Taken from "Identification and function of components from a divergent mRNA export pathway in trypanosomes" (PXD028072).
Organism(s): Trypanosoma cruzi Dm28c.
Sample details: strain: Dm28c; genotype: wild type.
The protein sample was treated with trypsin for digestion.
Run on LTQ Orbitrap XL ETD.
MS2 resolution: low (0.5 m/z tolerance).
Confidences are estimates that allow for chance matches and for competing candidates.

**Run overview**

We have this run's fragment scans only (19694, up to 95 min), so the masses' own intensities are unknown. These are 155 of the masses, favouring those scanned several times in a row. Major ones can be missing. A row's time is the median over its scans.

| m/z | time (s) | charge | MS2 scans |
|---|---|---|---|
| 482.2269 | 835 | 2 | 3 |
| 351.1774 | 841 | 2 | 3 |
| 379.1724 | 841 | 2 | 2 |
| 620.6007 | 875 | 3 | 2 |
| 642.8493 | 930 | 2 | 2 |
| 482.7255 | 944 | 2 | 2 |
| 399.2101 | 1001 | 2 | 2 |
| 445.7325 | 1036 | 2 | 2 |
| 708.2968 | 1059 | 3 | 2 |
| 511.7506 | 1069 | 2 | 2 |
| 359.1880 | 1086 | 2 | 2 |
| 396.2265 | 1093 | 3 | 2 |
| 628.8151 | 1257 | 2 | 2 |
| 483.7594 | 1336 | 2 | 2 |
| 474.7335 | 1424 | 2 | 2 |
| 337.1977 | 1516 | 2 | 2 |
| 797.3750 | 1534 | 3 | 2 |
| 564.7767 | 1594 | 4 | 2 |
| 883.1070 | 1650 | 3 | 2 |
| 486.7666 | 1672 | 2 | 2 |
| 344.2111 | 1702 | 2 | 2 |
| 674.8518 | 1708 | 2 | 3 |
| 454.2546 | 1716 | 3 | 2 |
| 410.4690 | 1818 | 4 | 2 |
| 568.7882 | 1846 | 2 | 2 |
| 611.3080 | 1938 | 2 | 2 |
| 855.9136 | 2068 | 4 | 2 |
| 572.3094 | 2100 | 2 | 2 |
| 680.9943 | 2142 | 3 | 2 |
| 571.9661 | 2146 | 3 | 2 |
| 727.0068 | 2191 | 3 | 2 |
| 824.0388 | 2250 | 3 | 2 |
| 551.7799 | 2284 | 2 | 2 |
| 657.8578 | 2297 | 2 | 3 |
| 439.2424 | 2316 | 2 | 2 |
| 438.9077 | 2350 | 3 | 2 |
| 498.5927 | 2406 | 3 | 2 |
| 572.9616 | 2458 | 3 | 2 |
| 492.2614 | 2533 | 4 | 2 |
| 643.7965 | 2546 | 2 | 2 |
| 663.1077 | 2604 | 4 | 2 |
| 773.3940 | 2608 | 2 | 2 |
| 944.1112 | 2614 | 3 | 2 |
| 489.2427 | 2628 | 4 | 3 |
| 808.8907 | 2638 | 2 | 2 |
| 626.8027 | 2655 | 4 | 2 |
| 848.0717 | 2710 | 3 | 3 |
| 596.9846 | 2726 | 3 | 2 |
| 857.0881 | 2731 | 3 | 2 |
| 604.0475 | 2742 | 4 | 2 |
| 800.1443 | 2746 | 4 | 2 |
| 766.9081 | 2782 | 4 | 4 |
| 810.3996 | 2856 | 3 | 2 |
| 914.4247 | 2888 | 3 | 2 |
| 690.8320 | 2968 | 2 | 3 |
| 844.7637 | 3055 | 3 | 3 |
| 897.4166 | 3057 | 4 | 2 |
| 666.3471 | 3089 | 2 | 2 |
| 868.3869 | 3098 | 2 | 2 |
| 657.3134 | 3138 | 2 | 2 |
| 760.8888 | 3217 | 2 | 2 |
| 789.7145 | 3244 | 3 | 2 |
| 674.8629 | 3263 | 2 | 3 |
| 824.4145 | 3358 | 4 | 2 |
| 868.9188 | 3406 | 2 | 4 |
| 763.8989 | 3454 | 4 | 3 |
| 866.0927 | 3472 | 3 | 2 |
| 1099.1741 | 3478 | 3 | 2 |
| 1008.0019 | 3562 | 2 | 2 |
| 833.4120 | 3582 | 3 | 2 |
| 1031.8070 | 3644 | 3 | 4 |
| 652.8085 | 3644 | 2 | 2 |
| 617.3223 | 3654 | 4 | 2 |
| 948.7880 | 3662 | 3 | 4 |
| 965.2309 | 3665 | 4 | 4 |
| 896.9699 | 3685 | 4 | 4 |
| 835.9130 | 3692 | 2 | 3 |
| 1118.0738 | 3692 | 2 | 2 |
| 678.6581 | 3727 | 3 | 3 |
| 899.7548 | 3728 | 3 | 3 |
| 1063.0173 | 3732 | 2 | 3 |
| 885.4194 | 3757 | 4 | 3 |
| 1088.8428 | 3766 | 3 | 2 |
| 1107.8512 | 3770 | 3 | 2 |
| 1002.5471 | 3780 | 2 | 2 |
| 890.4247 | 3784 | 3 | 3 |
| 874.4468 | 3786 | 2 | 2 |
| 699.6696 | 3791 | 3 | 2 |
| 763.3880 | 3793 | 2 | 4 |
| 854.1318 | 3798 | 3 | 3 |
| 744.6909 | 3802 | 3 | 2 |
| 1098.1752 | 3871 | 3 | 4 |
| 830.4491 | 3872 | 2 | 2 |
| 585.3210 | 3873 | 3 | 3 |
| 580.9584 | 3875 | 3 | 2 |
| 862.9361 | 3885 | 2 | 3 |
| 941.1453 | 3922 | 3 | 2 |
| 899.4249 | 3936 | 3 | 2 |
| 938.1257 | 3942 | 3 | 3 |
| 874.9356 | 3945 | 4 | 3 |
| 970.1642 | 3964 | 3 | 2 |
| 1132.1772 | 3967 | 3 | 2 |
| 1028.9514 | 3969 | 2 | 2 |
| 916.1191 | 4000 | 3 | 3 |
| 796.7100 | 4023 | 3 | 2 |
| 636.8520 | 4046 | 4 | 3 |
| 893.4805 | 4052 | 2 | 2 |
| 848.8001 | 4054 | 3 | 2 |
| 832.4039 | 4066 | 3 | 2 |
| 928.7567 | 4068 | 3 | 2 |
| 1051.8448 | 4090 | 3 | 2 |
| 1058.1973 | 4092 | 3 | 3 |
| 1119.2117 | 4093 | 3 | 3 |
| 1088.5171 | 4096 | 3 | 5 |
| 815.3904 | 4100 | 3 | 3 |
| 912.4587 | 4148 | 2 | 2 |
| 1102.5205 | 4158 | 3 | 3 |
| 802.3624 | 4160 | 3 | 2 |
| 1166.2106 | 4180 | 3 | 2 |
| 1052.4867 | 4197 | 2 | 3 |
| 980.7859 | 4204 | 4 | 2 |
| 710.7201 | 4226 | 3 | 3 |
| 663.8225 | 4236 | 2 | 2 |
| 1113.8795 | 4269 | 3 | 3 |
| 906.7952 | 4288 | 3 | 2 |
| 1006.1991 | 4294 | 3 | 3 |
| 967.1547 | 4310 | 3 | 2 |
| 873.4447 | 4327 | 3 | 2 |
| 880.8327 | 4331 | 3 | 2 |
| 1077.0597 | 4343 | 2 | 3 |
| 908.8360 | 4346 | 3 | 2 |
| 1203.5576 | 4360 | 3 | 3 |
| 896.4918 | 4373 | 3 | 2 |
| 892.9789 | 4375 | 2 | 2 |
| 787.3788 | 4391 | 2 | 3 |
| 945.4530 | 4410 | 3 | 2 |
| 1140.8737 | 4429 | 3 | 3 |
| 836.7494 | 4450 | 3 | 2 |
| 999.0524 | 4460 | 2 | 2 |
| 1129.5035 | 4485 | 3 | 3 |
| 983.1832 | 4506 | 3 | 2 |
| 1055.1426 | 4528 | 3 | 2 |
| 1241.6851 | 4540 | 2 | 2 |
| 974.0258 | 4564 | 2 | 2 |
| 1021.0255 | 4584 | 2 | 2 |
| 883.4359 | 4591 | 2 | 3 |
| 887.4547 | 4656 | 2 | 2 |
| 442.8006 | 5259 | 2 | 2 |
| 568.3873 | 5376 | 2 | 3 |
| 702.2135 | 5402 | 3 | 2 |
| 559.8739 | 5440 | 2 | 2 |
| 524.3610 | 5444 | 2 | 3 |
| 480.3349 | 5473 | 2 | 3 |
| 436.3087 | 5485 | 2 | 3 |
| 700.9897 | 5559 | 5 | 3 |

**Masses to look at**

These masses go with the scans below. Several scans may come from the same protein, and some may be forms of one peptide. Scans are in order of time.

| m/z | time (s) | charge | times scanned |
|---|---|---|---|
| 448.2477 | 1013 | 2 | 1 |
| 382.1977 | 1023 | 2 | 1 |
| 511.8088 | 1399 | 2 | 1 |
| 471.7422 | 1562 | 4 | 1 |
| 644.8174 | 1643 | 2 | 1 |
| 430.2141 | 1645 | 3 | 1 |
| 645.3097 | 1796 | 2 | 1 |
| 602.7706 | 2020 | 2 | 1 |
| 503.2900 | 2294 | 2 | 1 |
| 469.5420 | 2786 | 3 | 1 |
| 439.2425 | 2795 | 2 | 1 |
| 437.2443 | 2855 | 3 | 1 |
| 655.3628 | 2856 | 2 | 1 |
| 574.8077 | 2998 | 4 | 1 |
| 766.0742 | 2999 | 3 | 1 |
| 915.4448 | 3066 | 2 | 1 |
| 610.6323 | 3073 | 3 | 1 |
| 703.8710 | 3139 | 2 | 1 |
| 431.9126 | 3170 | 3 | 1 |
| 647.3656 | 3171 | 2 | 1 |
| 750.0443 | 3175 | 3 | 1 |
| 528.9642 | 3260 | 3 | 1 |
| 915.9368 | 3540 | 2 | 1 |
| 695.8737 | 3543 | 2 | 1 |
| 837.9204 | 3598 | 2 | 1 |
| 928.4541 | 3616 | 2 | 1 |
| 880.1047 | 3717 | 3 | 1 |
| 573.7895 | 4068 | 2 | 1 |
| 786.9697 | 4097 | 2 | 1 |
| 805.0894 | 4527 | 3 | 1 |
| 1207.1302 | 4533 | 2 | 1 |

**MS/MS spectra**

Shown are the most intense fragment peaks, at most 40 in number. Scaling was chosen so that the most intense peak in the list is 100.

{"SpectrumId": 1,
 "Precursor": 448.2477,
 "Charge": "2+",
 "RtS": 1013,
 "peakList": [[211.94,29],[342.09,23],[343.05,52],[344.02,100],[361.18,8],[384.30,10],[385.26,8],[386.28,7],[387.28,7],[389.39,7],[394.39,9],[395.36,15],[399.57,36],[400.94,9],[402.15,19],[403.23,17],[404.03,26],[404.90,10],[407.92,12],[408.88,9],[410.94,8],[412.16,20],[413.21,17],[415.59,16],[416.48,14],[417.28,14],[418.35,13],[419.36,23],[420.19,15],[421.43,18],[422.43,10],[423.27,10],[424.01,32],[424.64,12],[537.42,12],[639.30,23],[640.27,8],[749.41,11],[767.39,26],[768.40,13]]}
Proposed peptide: KKSEFEK
Conf.: uncertain
Other possibilities: none
Protein: Kinesin (TCDM_02002, V5BN65), if the peptide is right
Peak identities:
344.02,b3
384.30,y6(2+)
639.30,y5
640.27,y5 13C
749.41,b6
767.39,y6
768.40,y6 13C

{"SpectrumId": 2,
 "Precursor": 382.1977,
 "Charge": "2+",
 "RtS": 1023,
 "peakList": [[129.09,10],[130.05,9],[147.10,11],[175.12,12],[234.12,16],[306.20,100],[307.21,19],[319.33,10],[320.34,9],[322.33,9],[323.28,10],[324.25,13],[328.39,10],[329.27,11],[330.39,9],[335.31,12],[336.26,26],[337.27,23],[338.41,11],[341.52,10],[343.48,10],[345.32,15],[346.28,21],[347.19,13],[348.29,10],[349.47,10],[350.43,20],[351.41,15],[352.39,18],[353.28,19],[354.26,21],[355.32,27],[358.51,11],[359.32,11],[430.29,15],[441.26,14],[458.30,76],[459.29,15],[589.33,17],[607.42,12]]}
Proposed peptide: not identified

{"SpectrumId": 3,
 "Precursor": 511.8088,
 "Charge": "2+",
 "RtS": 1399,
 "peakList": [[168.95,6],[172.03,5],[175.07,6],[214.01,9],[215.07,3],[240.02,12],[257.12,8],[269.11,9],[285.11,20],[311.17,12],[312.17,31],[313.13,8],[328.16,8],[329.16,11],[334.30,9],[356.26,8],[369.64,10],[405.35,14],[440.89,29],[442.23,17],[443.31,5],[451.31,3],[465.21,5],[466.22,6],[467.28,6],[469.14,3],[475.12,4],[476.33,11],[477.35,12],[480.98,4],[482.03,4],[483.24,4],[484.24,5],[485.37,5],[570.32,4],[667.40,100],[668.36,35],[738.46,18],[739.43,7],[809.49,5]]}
Proposed peptide: AAAAAPKPAVR
Conf.: secure
Other possibilities: none
Protein: Putative RNA-binding protein (C4B63_17g52, A0A2V2VNY2)
Peak identities:
175.07,y1
214.01,b3
285.11,b4
328.16,y3-17 or a5
334.30,y6(2+)
356.26,b5
369.64,y7(2+)
405.35,y8(2+)
440.89,y9(2+)
442.23,y4
443.31,y4 13C
476.33,y10(2+)
570.32,y5
667.40,y6
668.36,y6 13C
738.46,y7
739.43,y7 13C
809.49,y8

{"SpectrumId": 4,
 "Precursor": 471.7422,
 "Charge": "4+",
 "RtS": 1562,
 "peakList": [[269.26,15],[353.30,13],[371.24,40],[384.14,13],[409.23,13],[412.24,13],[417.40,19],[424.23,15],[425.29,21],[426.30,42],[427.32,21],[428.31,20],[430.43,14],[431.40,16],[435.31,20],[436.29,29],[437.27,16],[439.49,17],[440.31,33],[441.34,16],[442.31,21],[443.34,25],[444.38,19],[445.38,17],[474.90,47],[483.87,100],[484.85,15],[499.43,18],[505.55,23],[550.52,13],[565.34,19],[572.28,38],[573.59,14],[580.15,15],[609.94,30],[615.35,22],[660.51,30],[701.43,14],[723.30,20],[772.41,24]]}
Proposed peptide: RVDGHTGQDFRPATGAAK
Conf.: secure
Other possibilities: none
Protein: Kinesin (TCDM_02002, V5BN65)
Peak identities:
371.24,b3
426.30,b8(2+)
474.90,b9-18(2+)
483.87,b9(2+)
565.34,b5
609.94,y12(2+)
615.35,y7
660.51,y13(2+)
723.30,b7

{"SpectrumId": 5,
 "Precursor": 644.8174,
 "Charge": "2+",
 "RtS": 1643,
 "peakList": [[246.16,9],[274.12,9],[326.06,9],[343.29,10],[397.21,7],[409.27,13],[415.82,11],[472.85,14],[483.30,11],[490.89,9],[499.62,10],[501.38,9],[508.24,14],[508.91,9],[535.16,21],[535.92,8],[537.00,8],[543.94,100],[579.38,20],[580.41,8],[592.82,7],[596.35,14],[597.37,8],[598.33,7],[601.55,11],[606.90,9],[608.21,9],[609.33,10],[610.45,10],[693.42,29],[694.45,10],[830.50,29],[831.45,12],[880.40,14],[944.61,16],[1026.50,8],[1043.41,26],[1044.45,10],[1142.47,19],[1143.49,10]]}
Proposed peptide: SDAANHNGLYVK
Conf.: secure
Other possibilities: none
Protein: Putative RNA-binding protein (C4B63_17g52, A0A2V2VNY2)
Peak identities:
246.16,y2 or a3
274.12,b3
409.27,y3
415.82,y7(2+)
472.85,y8(2+)
508.24,y9(2+)
543.94,y10(2+)
579.38,y5
580.41,y5 13C
596.35,b6
601.55,y11(2+)
693.42,y6
694.45,y6 13C
830.50,y7
831.45,y7 13C
880.40,b9
944.61,y8
1026.50,b10-17
1043.41,b10
1044.45,b10 13C
1142.47,b11
1143.49,b11 13C

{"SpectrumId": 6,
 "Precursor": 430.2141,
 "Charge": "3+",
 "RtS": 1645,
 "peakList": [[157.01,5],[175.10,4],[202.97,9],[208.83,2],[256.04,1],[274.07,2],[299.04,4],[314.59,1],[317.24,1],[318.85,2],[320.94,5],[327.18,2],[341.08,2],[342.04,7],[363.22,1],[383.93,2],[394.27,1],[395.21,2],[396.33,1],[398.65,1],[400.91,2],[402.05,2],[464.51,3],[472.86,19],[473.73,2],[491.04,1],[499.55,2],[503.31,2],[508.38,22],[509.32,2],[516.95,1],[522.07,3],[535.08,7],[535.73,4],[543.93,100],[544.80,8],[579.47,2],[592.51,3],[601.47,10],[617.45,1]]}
Same neutral mass as scan 5, in a different charge state and at about the same time. Shared peaks include scan 5's b3, y5, y8(2+), y9(2+), y10(2+) and y11(2+).
Proposed peptide: SDAANHNGLYVK
Conf.: secure
Other possibilities: none
Protein: Putative RNA-binding protein (C4B63_17g52, A0A2V2VNY2)
Peak identities:
175.10,a2
202.97,b2
274.07,b3
472.86,y8(2+)
508.38,y9(2+)
543.93,y10(2+)
579.47,y5
601.47,y11(2+)

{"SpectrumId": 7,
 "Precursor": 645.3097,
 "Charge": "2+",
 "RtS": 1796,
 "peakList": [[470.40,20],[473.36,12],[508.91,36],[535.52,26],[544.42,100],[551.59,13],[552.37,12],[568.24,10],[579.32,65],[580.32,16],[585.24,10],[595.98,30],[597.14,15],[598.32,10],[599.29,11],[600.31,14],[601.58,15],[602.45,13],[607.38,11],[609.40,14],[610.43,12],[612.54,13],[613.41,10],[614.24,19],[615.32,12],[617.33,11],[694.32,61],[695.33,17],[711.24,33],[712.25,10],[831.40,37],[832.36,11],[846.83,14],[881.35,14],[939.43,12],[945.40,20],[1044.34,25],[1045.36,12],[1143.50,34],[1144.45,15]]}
Compared with scan 6, this peptide measures about 0.98 Da heavier. The peaks in common include scan 6's y5, y8(2+) and y10(2+).
Proposed peptide: SDAANHN(deam)GLYVK
Conf.: secure
Other possibilities: none
Protein: Putative RNA-binding protein (C4B63_17g52, A0A2V2VNY2)
Peak identities:
473.36,y8(2+)
508.91,y9(2+)
544.42,y10(2+)
568.24,a6
579.32,y5
580.32,y5 13C
694.32,y6
695.33,y6 13C
711.24,b7
712.25,b7 13C
831.40,y7
832.36,y7 13C
881.35,b9
945.40,y8
1044.34,b10
1045.36,b10 13C
1143.50,b11
1144.45,b11 13C

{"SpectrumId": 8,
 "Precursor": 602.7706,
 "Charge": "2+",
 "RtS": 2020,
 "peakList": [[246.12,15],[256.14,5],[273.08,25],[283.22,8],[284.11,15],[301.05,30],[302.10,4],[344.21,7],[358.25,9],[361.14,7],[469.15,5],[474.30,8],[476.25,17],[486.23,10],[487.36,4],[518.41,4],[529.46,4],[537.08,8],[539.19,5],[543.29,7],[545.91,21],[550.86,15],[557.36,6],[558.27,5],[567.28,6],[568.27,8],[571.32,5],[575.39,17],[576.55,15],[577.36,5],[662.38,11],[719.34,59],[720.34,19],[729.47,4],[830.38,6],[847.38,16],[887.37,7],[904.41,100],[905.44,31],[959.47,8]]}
Proposed peptide: NWGQGSVDDAR
Conf.: secure
Other possibilities: none
Protein: Putative RNA-binding protein (C4B63_17g52, A0A2V2VNY2)
Peak identities:
246.12,y2
273.08,a2
283.22,b2-18
284.11,b2-17
301.05,b2
344.21,y3-17
358.25,b3
361.14,y3
469.15,b4-17
476.25,y4
486.23,b4
487.36,b4 13C
543.29,b5
545.91,y10(2+)
557.36,y5-18
575.39,y5
662.38,y6
719.34,y7
720.34,y7 13C
729.47,b7
830.38,y8-17
847.38,y8
887.37,y9-17
904.41,y9
905.44,y9 13C
959.47,b9

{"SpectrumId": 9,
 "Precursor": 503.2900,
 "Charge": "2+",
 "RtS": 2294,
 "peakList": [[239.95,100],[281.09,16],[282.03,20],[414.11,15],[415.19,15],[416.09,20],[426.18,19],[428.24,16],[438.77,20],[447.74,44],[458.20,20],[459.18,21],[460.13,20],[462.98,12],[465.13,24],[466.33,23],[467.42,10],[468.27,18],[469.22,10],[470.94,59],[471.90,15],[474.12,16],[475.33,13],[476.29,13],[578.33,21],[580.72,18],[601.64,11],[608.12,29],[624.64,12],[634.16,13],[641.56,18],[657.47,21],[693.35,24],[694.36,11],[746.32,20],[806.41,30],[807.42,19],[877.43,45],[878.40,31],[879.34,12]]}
Proposed peptide: KAIDLFNGK
Conf.: favoured
Other possibilities: KAIDFLNGK [outside chance]
Different peptides fit this precursor.
Protein: Putative RNA-binding protein (C4B63_17g52, A0A2V2VNY2), if the peptide is right
Peak identities under the best match:
428.24,b4
465.13,y4
578.33,y5
693.35,y6
694.36,y6 13C
806.41,y7
807.42,y7 13C
877.43,y8
878.40,y8 13C

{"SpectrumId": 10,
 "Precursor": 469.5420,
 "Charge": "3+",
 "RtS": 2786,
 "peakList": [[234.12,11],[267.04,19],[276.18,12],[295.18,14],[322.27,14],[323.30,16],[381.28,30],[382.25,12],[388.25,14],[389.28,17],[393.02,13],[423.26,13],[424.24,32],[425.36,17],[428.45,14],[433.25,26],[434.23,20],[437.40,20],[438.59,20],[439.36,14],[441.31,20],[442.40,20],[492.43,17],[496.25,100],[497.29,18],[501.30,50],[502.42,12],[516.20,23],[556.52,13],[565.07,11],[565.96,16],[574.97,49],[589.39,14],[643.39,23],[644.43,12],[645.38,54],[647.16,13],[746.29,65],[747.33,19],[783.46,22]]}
Proposed peptide: EEFKDDFDFSK
Conf.: secure
Other possibilities: none
Protein: Kinesin (TCDM_02002, V5BN65)
Peak identities:
234.12,y2
322.27,y5(2+)
381.28,y3
388.25,b3-18
437.40,y7(2+)
496.25,y4
497.29,y4 13C
501.30,y8(2+)
516.20,b4-18
574.97,y9(2+)
643.39,y5
644.43,y5 13C

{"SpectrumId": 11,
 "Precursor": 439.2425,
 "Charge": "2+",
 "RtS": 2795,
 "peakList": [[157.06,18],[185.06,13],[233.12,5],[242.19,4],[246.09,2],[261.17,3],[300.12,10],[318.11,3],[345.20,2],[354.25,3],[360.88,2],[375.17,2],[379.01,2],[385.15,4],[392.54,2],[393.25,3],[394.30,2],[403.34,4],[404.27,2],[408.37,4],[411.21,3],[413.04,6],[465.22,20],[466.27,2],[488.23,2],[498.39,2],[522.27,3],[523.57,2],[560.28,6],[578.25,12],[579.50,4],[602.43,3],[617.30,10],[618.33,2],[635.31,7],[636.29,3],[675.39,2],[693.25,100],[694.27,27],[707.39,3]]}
Proposed peptide: AIDLFNGK
Conf.: secure
Other possibilities: none
Protein: Putative RNA-binding protein (C4B63_17g52, A0A2V2VNY2)
Peak identities:
157.06,a2
185.06,b2
233.12,y4(2+)
300.12,b3
318.11,y3
385.15,a4
413.04,b4
465.22,y4
466.27,y4 13C
560.28,b5
578.25,y5
693.25,y6
694.27,y6 13C

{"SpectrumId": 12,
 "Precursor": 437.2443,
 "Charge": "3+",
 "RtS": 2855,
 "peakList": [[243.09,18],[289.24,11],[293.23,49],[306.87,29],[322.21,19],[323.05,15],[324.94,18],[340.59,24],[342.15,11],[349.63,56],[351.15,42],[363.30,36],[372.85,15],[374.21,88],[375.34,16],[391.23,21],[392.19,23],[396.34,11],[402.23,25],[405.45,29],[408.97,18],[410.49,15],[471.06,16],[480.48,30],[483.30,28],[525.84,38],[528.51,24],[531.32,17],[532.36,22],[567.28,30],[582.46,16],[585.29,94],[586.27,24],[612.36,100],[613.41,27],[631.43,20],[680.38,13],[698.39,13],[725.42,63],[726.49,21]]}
Proposed peptide: KQILELFSGM(ox)K
Conf.: secure
Other possibilities: none
Protein: Putative RNA-binding protein (C4B63_17g52, A0A2V2VNY2)
Peak identities:
293.23,y5(2+)
306.87,b5(2+)
342.15,a3
349.63,y6(2+)
351.15,y3
363.30,b6(2+)
480.48,b8(2+)
483.30,b4
582.46,b10(2+) or y10-18(2+)
585.29,y5
586.27,y5 13C
612.36,b5
613.41,b5 13C
698.39,y6
725.42,b6
726.49,b6 13C

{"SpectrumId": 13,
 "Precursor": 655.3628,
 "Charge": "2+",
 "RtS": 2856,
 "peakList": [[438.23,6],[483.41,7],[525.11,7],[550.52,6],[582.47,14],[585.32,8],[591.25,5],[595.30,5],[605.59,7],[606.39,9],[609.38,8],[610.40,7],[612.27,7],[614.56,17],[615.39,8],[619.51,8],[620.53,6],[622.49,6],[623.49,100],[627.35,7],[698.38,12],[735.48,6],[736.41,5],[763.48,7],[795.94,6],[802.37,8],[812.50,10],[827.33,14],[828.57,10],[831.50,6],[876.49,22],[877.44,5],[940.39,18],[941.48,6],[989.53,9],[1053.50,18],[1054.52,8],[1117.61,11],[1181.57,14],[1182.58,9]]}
Same neutral mass as scan 12, in a different charge state and at about the same time. The peaks in common include that scan's b4, b5, y5 and y6.
Proposed peptide: KQILELFSGM(ox)K
Conf.: secure
Other possibilities: none
Protein: Putative RNA-binding protein (C4B63_17g52, A0A2V2VNY2)
Peak identities:
438.23,y4
483.41,b4
582.47,b10(2+) or y10-18(2+)
585.32,y5
591.25,y10(2+)
595.30,b5-17
612.27,b5
698.38,y6
827.33,y7
940.39,y8
1053.50,y9
1054.52,y9 13C
1181.57,y10
1182.58,y10 13C

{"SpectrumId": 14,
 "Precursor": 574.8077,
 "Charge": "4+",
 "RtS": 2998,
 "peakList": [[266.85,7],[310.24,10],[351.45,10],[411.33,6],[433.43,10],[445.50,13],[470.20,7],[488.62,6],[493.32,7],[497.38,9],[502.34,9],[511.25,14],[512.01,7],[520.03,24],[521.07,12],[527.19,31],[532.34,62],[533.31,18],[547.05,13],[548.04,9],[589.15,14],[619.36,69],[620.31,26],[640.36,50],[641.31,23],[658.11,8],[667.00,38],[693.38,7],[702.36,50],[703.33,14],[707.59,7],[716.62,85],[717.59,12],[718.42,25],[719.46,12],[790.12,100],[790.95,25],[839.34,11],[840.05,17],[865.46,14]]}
Proposed peptide: TTPKPDPHANSSVVFVSPIFR
Conf.: probable
Other possibilities: none
Protein: Putative RNA-binding protein (C4B63_17g52, A0A2V2VNY2)
Peak identities:
266.85,y4(2+)
310.24,y5(2+)
411.33,b4-17
433.43,y7(2+)
527.19,b15(3+)
532.34,y4
533.31,y4 13C
589.15,b17(3+)
619.36,y5
620.31,y5 13C
640.36,b6
641.31,b6 13C
667.00,b13(2+)
707.59,b14-18(2+)
716.62,b14(2+)
718.42,y6
719.46,y6 13C
790.12,b15(2+)
839.34,b16(2+)
865.46,y7

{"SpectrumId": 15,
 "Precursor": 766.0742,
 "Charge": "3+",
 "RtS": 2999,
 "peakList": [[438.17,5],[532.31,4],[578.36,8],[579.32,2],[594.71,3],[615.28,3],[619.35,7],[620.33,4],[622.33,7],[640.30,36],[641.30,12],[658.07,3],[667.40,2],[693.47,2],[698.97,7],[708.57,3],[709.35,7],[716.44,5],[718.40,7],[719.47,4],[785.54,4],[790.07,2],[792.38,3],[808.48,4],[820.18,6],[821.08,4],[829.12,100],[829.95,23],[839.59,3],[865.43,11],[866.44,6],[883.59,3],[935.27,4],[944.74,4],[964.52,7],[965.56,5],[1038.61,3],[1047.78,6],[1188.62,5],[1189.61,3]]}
The same neutral mass as scan 14, in a different charge state and at about the same time. The peaks in common include scan 14's b6, b14(2+), b15(2+), b16(2+), y4, y6 and y7.
Proposed peptide: TTPKPDPHANSSVVFVSPIFR
Conf.: probable
Other possibilities: none
Protein: Putative RNA-binding protein (C4B63_17g52, A0A2V2VNY2)
Peak identities:
532.31,y4
622.33,b6-18
640.30,b6
641.30,b6 13C
709.35,a7
716.44,b14(2+)
718.40,y6
719.47,y6 13C
790.07,b15(2+)
829.12,y15(2+)
839.59,b16(2+)
865.43,y7
866.44,y7 13C
964.52,y8
965.56,y8 13C
1047.78,y19(2+)

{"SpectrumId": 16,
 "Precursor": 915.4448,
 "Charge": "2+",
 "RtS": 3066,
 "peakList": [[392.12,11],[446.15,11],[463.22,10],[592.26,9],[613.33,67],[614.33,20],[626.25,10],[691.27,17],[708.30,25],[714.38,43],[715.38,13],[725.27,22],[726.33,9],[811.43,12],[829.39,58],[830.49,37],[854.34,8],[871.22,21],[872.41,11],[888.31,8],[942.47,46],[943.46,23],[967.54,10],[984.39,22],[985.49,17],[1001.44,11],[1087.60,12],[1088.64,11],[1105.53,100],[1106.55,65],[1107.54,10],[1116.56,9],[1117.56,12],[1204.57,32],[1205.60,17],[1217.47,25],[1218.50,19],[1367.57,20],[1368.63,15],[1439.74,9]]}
Proposed peptide: NNYAYVYLDTPAAAQR
Conf.: secure
Other possibilities: none
Protein: Putative RNA-binding protein (C4B63_17g52, A0A2V2VNY2)
Peak identities:
392.12,b3
446.15,b4-17
463.22,b4
613.33,y6
614.33,y6 13C
626.25,b5
708.30,b6-17
714.38,y7
715.38,y7 13C
725.27,b6
726.33,b6 13C
811.43,y8-18
829.39,y8
830.49,y8 13C
871.22,b7-17
872.41,b7-17 13C
888.31,b7
942.47,y9
943.46,y9 13C
984.39,b8-17
985.49,b8-17 13C
1001.44,b8
1087.60,y10-18
1105.53,y10
1106.55,y10 13C
1116.56,b9
1204.57,y11
1205.60,y11 13C
1217.47,b10
1218.50,b10 13C
1367.57,y12 or b12-18

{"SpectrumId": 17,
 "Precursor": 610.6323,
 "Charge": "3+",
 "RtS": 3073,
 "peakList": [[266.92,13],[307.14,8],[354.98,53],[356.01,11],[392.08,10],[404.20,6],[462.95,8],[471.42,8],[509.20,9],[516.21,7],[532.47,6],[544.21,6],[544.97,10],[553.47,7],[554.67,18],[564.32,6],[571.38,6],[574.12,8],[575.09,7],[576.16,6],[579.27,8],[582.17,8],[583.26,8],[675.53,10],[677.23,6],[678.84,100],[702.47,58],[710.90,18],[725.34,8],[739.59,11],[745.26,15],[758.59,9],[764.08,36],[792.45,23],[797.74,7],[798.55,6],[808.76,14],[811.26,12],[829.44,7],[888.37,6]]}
Same neutral mass as scan 16, in a different charge state and at about the same time. The peaks in common include that scan's b3, b6, b7 and y8.
Proposed peptide: NNYAYVYLDTPAAAQR
Conf.: probable
Other possibilities: none
Protein: Putative RNA-binding protein (C4B63_17g52, A0A2V2VNY2)
Peak identities:
307.14,y6(2+)
392.08,b3
462.95,b4 or y9-18(2+)
516.21,y5
544.21,y10-18(2+)
553.47,y10(2+)
675.53,y12-18(2+)
710.90,y13-18(2+)
725.34,b6
764.08,b14(2+)
792.45,y14-18(2+)
829.44,y8
888.37,b7

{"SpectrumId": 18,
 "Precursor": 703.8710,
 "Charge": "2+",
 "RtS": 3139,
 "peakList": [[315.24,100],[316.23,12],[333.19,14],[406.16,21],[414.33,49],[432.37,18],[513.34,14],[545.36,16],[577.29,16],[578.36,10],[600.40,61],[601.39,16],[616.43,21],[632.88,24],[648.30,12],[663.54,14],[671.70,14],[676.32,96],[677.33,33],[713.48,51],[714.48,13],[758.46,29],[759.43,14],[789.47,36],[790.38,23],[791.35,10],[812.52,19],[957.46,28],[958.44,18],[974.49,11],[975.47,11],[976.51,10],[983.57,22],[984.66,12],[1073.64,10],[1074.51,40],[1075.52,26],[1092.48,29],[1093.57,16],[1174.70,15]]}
Proposed peptide: EFM(ox)GNVLSVVPAK
Conf.: secure
Other possibilities: none
Protein: Putative RNA-binding protein (C4B63_17g52, A0A2V2VNY2)
Peak identities:
315.24,y3
406.16,b3-18
414.33,y4
513.34,y5
577.29,b5-18
600.40,y6
601.39,y6 13C
676.32,b6-18
677.33,b6-18 13C
713.48,y7
714.48,y7 13C
789.47,b7-18
812.52,y8
975.47,b9-18
983.57,y10
984.66,y10 13C
1074.51,b10-18
1092.48,b10
1093.57,b10 13C

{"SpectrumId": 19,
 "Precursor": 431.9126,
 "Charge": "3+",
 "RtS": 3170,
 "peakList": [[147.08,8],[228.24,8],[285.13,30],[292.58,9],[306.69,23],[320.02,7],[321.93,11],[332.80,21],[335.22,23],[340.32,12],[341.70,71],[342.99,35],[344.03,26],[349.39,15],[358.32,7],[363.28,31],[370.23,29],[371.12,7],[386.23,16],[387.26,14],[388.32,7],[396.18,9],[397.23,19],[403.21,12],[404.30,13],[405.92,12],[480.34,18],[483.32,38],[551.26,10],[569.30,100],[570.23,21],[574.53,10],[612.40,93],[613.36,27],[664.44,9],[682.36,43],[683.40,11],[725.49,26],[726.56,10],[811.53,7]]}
Relative to scan 13, the neutral mass is about 16.00 Da lighter. Shared peaks include that scan's b4 and b5. Shifted by that mass: scan 13's y5 to 569.30, y6 to 682.36, y7 to 811.53.
Proposed peptide: KQILELFSGMK
Conf.: secure
Other possibilities: none
Protein: Putative RNA-binding protein (C4B63_17g52, A0A2V2VNY2)
Peak identities:
147.08,y1
285.13,y5(2+)
306.69,b5(2+)
332.80,y6-18(2+)
335.22,y3
341.70,y6(2+)
363.28,b6(2+)
370.23,b3
371.12,b3 13C
397.23,y7-18(2+)
404.30,y4-18
480.34,b8(2+)
483.32,b4
551.26,y5-18
569.30,y5
570.23,y5 13C
574.53,b10(2+) or y10-18(2+)
612.40,b5
613.36,b5 13C
682.36,y6
683.40,y6 13C
725.49,b6
726.56,b6 13C
811.53,y7

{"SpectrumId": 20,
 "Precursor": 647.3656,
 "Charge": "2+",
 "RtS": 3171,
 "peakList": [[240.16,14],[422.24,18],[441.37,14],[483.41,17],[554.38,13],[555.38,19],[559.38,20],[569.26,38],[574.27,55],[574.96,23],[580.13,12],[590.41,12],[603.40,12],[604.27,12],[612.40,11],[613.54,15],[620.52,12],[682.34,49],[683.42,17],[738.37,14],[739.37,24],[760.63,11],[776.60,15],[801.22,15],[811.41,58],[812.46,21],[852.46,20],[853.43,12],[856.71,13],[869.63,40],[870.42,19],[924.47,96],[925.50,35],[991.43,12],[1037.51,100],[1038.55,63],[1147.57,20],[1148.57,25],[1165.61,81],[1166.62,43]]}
The same neutral mass as scan 19, at another charge and at about the same time. Recurring here: scan 19's b4, b5, y5, y6 and y7.
Proposed peptide: KQILELFSGMK
Conf.: secure
Other possibilities: none
Protein: Putative RNA-binding protein (C4B63_17g52, A0A2V2VNY2)
Peak identities:
240.16,b2-17
422.24,y4
483.41,b4
569.26,y5
574.27,b10(2+) or y10-18(2+)
612.40,b5
682.34,y6
683.42,y6 13C
811.41,y7
812.46,y7 13C
924.47,y8
925.50,y8 13C
1037.51,y9
1038.55,y9 13C
1147.57,b10
1148.57,y10-17
1165.61,y10
1166.62,y10 13C

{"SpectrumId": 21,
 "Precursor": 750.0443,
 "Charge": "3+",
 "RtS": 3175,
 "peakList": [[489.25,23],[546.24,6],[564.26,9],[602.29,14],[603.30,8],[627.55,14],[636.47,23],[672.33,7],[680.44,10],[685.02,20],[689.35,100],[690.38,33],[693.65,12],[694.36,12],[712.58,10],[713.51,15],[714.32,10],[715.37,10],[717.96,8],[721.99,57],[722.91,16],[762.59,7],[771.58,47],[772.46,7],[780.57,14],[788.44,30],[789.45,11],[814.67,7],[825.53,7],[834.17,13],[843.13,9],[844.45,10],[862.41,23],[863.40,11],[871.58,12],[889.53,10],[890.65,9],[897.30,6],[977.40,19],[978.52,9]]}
Proposed peptide: YEGTLGQIDGPNNTVSLTNVR
Conf.: secure
Other possibilities: none
Protein: Kinesin (TCDM_02002, V5BN65)
Peak identities:
489.25,y4
546.24,b5-18
564.26,b5
602.29,y5
636.47,y12(2+)
672.33,y6-17
680.44,b13(2+)
689.35,y6
690.38,y6 13C
721.99,b14-18(2+)
771.58,b15-18(2+)
780.57,b15(2+)
788.44,y7
789.45,y7 13C
843.13,y16(2+)
862.41,b8
863.40,b8 13C
889.53,y8
977.40,b9

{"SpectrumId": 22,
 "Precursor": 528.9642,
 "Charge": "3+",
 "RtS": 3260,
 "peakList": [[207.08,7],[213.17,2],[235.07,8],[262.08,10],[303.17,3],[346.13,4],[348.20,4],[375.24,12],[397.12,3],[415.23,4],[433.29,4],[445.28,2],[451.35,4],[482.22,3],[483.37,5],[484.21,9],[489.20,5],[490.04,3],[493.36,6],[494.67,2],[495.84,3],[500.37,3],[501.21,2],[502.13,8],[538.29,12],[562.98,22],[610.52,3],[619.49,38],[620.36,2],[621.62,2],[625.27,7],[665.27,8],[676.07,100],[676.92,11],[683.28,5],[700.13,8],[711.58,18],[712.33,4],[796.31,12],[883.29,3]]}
Proposed peptide: YAIIFFENAAAVKK
Conf.: probable
Other possibilities: none
Protein: Putative RNA-binding protein (C4B63_17g52, A0A2V2VNY2)
Peak identities:
207.08,a2
235.07,b2
348.20,b3
445.28,y4
489.20,y9(2+)
562.98,y10(2+)
619.49,y11(2+)
676.07,y12(2+)
711.58,y13(2+)

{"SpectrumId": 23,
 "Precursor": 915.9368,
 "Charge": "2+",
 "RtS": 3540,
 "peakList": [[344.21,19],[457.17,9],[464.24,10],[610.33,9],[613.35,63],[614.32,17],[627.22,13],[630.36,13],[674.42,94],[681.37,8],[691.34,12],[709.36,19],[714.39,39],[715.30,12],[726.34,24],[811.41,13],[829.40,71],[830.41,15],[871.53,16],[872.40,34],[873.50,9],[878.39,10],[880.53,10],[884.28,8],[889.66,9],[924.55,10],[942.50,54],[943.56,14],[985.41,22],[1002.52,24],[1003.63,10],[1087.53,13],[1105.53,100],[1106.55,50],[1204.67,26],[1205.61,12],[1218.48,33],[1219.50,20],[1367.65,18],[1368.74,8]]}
Compared with scan 16, this peptide measures about 0.98 Da heavier. Recurring here: scan 16's y6, y7, y8, y9, y10 and y11.
Proposed peptide: NN(deam)YAYVYLDTPAAAQR
Conf.: favoured
Other possibilities: N(deam)NYAYVYLDTPAAAQR [outside chance]
The site of the modification is ambiguous.
Protein: Putative RNA-binding protein (C4B63_17g52, A0A2V2VNY2)
Peak identities under the best match:
464.24,b4
610.33,b5-17
613.35,y6
614.32,y6 13C
627.22,b5
709.36,b6-17
714.39,y7
715.30,y7 13C
726.34,b6
811.41,y8-18
829.40,y8
830.41,y8 13C
872.40,b7-17
873.50,b7-17 13C
924.55,y9-18
942.50,y9
943.56,y9 13C
985.41,b8-17
1002.52,b8
1003.63,b8 13C
1087.53,y10-18
1105.53,y10
1106.55,y10 13C
1204.67,y11
1205.61,y11 13C
1218.48,b10
1219.50,b10 13C
1367.65,y12
1368.74,y12 13C

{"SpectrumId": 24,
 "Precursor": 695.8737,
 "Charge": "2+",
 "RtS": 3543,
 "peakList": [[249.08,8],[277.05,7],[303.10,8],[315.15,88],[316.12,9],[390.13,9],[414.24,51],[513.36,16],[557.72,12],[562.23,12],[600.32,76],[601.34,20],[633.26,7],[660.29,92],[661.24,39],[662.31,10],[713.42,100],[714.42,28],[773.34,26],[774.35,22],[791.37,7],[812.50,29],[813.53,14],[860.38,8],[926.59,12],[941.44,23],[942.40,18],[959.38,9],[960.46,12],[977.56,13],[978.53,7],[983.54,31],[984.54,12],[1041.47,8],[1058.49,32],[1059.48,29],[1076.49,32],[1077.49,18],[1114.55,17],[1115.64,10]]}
Against scan 18, the neutral mass is about 15.99 Da lighter. Recurring here: scan 18's y3, y4, y5, y6, y7, y8 and y10. Shifted by that mass: scan 18's b10 to 1076.49.
Proposed peptide: EFMGNVLSVVPAK
Conf.: secure
Other possibilities: none
Protein: Putative RNA-binding protein (C4B63_17g52, A0A2V2VNY2)
Peak identities:
249.08,a2
277.05,b2
315.15,y3
390.13,b3-18
414.24,y4
513.36,y5
557.72,y11(2+)
562.23,b5-17
600.32,y6
601.34,y6 13C
660.29,b6-18
661.24,b6-18 13C
713.42,y7
714.42,y7 13C
773.34,b7-18
791.37,b7
812.50,y8
813.53,y8 13C
860.38,b8-18
926.59,y9
959.38,b9-18
960.46,b9-17
977.56,b9
978.53,b9 13C
983.54,y10
984.54,y10 13C
1058.49,b10-18
1076.49,b10
1077.49,b10 13C
1114.55,y11
1115.64,y11 13C

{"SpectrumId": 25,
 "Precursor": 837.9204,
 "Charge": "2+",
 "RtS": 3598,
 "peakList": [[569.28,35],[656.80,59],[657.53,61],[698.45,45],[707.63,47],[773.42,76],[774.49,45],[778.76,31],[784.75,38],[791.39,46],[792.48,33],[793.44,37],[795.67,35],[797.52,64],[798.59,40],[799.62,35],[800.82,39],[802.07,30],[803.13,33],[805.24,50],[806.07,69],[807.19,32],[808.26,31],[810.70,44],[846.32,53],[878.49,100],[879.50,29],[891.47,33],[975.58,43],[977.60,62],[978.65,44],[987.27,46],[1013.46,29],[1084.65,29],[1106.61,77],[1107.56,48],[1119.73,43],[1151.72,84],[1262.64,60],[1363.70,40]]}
Proposed peptide: DPVTGVEVSSWELTR
Conf.: probable
Other possibilities: none
Protein: Uncharacterized protein (TCDM_04906, V5BF96)
Peak identities:
569.28,b6
698.45,b7
791.39,y6
797.52,b8
798.59,b8 13C
878.49,y7
879.50,y7 13C
977.60,y8
978.65,y8 13C
1106.61,y9
1107.56,y9 13C
1262.64,y11
1363.70,y12

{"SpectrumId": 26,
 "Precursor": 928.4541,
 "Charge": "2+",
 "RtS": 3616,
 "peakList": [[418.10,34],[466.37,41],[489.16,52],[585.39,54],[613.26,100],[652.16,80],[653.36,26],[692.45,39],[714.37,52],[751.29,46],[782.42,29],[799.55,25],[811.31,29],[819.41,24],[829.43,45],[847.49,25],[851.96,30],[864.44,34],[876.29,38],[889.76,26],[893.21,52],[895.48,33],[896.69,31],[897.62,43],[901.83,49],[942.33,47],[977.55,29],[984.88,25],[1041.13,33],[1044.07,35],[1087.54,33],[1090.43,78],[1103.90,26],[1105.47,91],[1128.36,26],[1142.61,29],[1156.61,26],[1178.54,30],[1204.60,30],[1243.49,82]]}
Against scan 17, the neutral mass is about 26.02 Da heavier. The peaks in common include scan 17's y8. Shifted by that mass: scan 17's b3 to 418.10, b6 to 751.29.
Proposed peptide: (+26)-NNYAYVYLDTPAAAQR
Conf.: probable
Other possibilities: none
Protein: Putative RNA-binding protein (C4B63_17g52, A0A2V2VNY2)
Peak identities:
418.10,b3
489.16,b4
613.26,y6
652.16,b5
714.37,y7
751.29,b6
811.31,y8-18
829.43,y8
942.33,y9
1105.47,y10
1142.61,b9
1204.60,y11
1243.49,b10

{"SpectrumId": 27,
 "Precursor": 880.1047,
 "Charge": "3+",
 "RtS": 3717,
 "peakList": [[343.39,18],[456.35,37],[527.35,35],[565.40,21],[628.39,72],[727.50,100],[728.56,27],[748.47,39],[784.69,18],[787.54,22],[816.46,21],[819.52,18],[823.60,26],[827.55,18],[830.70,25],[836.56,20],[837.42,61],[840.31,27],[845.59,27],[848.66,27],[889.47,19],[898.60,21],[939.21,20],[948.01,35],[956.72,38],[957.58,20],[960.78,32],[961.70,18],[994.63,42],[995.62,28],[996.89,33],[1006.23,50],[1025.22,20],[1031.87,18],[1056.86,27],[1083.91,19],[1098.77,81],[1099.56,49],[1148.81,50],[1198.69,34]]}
Proposed peptide: ELTVFEEPHNAMMDPAVVTALPAR
Conf.: probable
Other possibilities: none
Protein: Kinesin (TCDM_02002, V5BN65)
Peak identities:
343.39,y3
456.35,y4
527.35,y5
565.40,y16(3+)
628.39,y6
727.50,y7
728.56,y7 13C
837.42,y23(3+)
956.72,b17(2+)
960.78,y18(2+)
994.63,y10
995.62,y10 13C
1006.23,b18(2+)
1025.22,y19(2+)
1056.86,b19(2+)
1098.77,y20(2+)
1148.81,b21(2+)
1198.69,y22(2+)

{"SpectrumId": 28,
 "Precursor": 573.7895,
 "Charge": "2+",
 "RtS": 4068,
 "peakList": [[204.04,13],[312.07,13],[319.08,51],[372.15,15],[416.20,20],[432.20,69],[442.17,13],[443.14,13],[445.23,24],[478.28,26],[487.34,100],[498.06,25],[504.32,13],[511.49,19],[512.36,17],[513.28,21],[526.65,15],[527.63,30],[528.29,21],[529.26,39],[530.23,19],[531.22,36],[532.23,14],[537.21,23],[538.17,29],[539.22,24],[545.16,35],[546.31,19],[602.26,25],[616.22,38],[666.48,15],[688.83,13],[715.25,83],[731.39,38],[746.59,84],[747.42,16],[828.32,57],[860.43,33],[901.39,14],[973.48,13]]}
Proposed peptide: (ac)-MLEEAVLDGK
Conf.: secure
Other possibilities: none
Protein: Uncharacterized protein (TCDM_04906, V5BF96)
Peak identities:
204.04,y2
319.08,y3
416.20,b3
432.20,y4
487.34,y9(2+)
513.28,y5-18
531.22,y5
532.23,y5 13C
545.16,b4
602.26,y6
616.22,b5
715.25,b6
731.39,y7
828.32,b7
860.43,y8
973.48,y9

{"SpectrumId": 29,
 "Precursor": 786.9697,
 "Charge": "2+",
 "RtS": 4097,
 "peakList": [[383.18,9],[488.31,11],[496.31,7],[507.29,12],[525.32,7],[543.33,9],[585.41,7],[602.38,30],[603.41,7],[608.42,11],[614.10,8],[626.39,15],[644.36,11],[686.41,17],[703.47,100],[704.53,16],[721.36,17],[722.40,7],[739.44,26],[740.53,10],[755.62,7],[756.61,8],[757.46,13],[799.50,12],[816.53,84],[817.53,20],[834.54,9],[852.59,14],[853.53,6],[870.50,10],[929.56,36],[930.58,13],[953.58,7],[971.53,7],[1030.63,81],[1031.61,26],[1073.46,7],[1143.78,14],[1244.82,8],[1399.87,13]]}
Proposed peptide: AIGSTITLITNSLIR
Conf.: secure
Other possibilities: none
Protein: Kinesin (TCDM_02002, V5BN65)
Peak identities:
488.31,y4
525.32,b6-18
543.33,b6
585.41,y5-17
602.38,y5
603.41,y5 13C
614.10,y11-18(2+)
626.39,b7-18
644.36,b7
686.41,y6-17
703.47,y6
704.53,y6 13C
739.44,b8-18
740.53,b8-18 13C
757.46,b8
799.50,y7-17
816.53,y7
817.53,y7 13C
852.59,b9-18
870.50,b9
929.56,y8
930.58,y8 13C
953.58,b10-18
971.53,b10
1030.63,y9
1031.61,y9 13C
1143.78,y10
1244.82,y11

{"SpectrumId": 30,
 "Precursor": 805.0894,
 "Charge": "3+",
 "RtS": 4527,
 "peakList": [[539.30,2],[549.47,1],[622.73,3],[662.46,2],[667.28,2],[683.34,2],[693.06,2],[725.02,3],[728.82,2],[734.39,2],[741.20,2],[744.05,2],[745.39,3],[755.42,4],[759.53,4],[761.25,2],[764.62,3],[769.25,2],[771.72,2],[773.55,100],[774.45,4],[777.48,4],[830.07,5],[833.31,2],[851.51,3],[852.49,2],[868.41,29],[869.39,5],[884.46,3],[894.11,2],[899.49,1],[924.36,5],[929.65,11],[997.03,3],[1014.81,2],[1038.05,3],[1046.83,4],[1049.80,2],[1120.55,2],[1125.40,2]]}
Proposed peptide: GQEAGLAQIPPADQLFDQIVFR
Conf.: secure
Other possibilities: none
Protein: Kinesin (TCDM_02002, V5BN65)
Peak identities:
725.02,y12(2+)
745.39,b15(2+)
755.42,b8
759.53,y6-18
773.55,y13(2+)
777.48,y6
830.07,y14(2+)
851.51,b9-17
852.49,b9-17 13C
868.41,b9
869.39,b9 13C
929.65,y16(2+)
997.03,b19(2+)
1046.83,b20(2+)

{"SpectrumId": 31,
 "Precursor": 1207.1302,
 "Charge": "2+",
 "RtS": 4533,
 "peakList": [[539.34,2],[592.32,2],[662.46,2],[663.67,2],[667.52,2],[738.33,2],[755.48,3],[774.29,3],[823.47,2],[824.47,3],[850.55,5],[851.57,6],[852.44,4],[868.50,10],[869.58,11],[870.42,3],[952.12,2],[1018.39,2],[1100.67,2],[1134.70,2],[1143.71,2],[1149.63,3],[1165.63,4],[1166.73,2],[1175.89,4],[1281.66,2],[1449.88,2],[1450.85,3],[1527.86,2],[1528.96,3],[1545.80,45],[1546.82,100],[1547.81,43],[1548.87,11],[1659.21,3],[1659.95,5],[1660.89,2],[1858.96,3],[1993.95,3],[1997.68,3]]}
Proposed peptide: GQEAGLAQIPPADQLFDQIVFR
Conf.: uncertain
Other possibilities: none
Protein: Kinesin (TCDM_02002, V5BN65), if the peptide is right
Peak identities:
539.34,b6-17
662.46,y5
667.52,y11-18(2+)
738.33,b8-17
755.48,b8
850.55,b9-18
851.57,b9-17
852.44,b9-17 13C
868.50,b9
1165.63,y9
1166.73,y9 13C
1527.86,y13-18
1528.96,y13-17
1545.80,y13

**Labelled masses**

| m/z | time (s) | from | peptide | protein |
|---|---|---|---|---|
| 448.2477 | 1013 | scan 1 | KKSEFEK (uncertain) | Kinesin (V5BN65), if the peptide is right |
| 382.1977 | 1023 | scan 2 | no label | - |
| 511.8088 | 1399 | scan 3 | AAAAAPKPAVR | Putative RNA-binding protein (A0A2V2VNY2) |
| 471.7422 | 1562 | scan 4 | RVDGHTGQDFRPATGAAK | Kinesin (V5BN65) |
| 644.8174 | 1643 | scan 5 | SDAANHNGLYVK | Putative RNA-binding protein (A0A2V2VNY2) |
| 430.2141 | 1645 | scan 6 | SDAANHNGLYVK | Putative RNA-binding protein (A0A2V2VNY2) |
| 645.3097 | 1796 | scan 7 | SDAANHN(deam)GLYVK | Putative RNA-binding protein (A0A2V2VNY2) |
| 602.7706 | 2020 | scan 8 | NWGQGSVDDAR | Putative RNA-binding protein (A0A2V2VNY2) |
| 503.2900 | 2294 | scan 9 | KAIDLFNGK (uncertain) | Putative RNA-binding protein (A0A2V2VNY2), if the peptide is right |
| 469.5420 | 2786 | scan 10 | EEFKDDFDFSK | Kinesin (V5BN65) |
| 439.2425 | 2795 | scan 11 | AIDLFNGK | Putative RNA-binding protein (A0A2V2VNY2) |
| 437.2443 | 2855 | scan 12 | KQILELFSGM(ox)K | Putative RNA-binding protein (A0A2V2VNY2) |
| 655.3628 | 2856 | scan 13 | KQILELFSGM(ox)K | Putative RNA-binding protein (A0A2V2VNY2) |
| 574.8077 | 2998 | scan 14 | TTPKPDPHANSSVVFVSPIFR | Putative RNA-binding protein (A0A2V2VNY2) |
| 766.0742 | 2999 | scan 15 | TTPKPDPHANSSVVFVSPIFR | Putative RNA-binding protein (A0A2V2VNY2) |
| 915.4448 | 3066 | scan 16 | NNYAYVYLDTPAAAQR | Putative RNA-binding protein (A0A2V2VNY2) |
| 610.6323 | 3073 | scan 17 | NNYAYVYLDTPAAAQR | Putative RNA-binding protein (A0A2V2VNY2) |
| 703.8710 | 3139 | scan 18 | EFM(ox)GNVLSVVPAK | Putative RNA-binding protein (A0A2V2VNY2) |
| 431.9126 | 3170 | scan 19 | KQILELFSGMK | Putative RNA-binding protein (A0A2V2VNY2) |
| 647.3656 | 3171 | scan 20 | KQILELFSGMK | Putative RNA-binding protein (A0A2V2VNY2) |
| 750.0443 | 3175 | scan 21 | YEGTLGQIDGPNNTVSLTNVR | Kinesin (V5BN65) |
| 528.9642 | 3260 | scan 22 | YAIIFFENAAAVKK | Putative RNA-binding protein (A0A2V2VNY2) |
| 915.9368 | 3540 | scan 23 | NN(deam)YAYVYLDTPAAAQR (site uncertain) | Putative RNA-binding protein (A0A2V2VNY2) |
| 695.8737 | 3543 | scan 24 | EFMGNVLSVVPAK | Putative RNA-binding protein (A0A2V2VNY2) |
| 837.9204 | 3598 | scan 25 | DPVTGVEVSSWELTR | Uncharacterized protein (V5BF96) |
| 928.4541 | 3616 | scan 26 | (+26)-NNYAYVYLDTPAAAQR | Putative RNA-binding protein (A0A2V2VNY2) |
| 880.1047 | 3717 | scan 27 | ELTVFEEPHNAMMDPAVVTALPAR | Kinesin (V5BN65) |
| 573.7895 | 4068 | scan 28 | (ac)-MLEEAVLDGK | Uncharacterized protein (V5BF96) |
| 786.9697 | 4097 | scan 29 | AIGSTITLITNSLIR | Kinesin (V5BN65) |
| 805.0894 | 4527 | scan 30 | GQEAGLAQIPPADQLFDQIVFR | Kinesin (V5BN65) |
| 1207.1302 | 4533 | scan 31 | GQEAGLAQIPPADQLFDQIVFR (uncertain) | Kinesin (V5BN65), if the peptide is right |

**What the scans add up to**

- Scans 3, 5, 6, 7, 8, 11, 12, 13, 14, 15, 16, 17, 18, 19, 20, 22, 23, 24 and 26: 9 peptides of Putative RNA-binding protein (C4B63_17g52, A0A2V2VNY2). These scans cover residues 50-60, 66-88, 107-162, 168-178 and 187-202 of its 253 residues. Scan 9 may belong here too.
- Scans 4, 10, 21, 27, 29 and 30: 6 peptides of Kinesin (TCDM_02002, V5BN65). These scans cover residues 57-92, 100-121, 127-150 and 211-239 of its 324 residues. Scans 1 and 31 may belong here too.
- Scans 25 and 28: 2 peptides of Uncharacterized protein (TCDM_04906, V5BF96). These scans cover residues 1-10 and 607-621 of its 623 residues.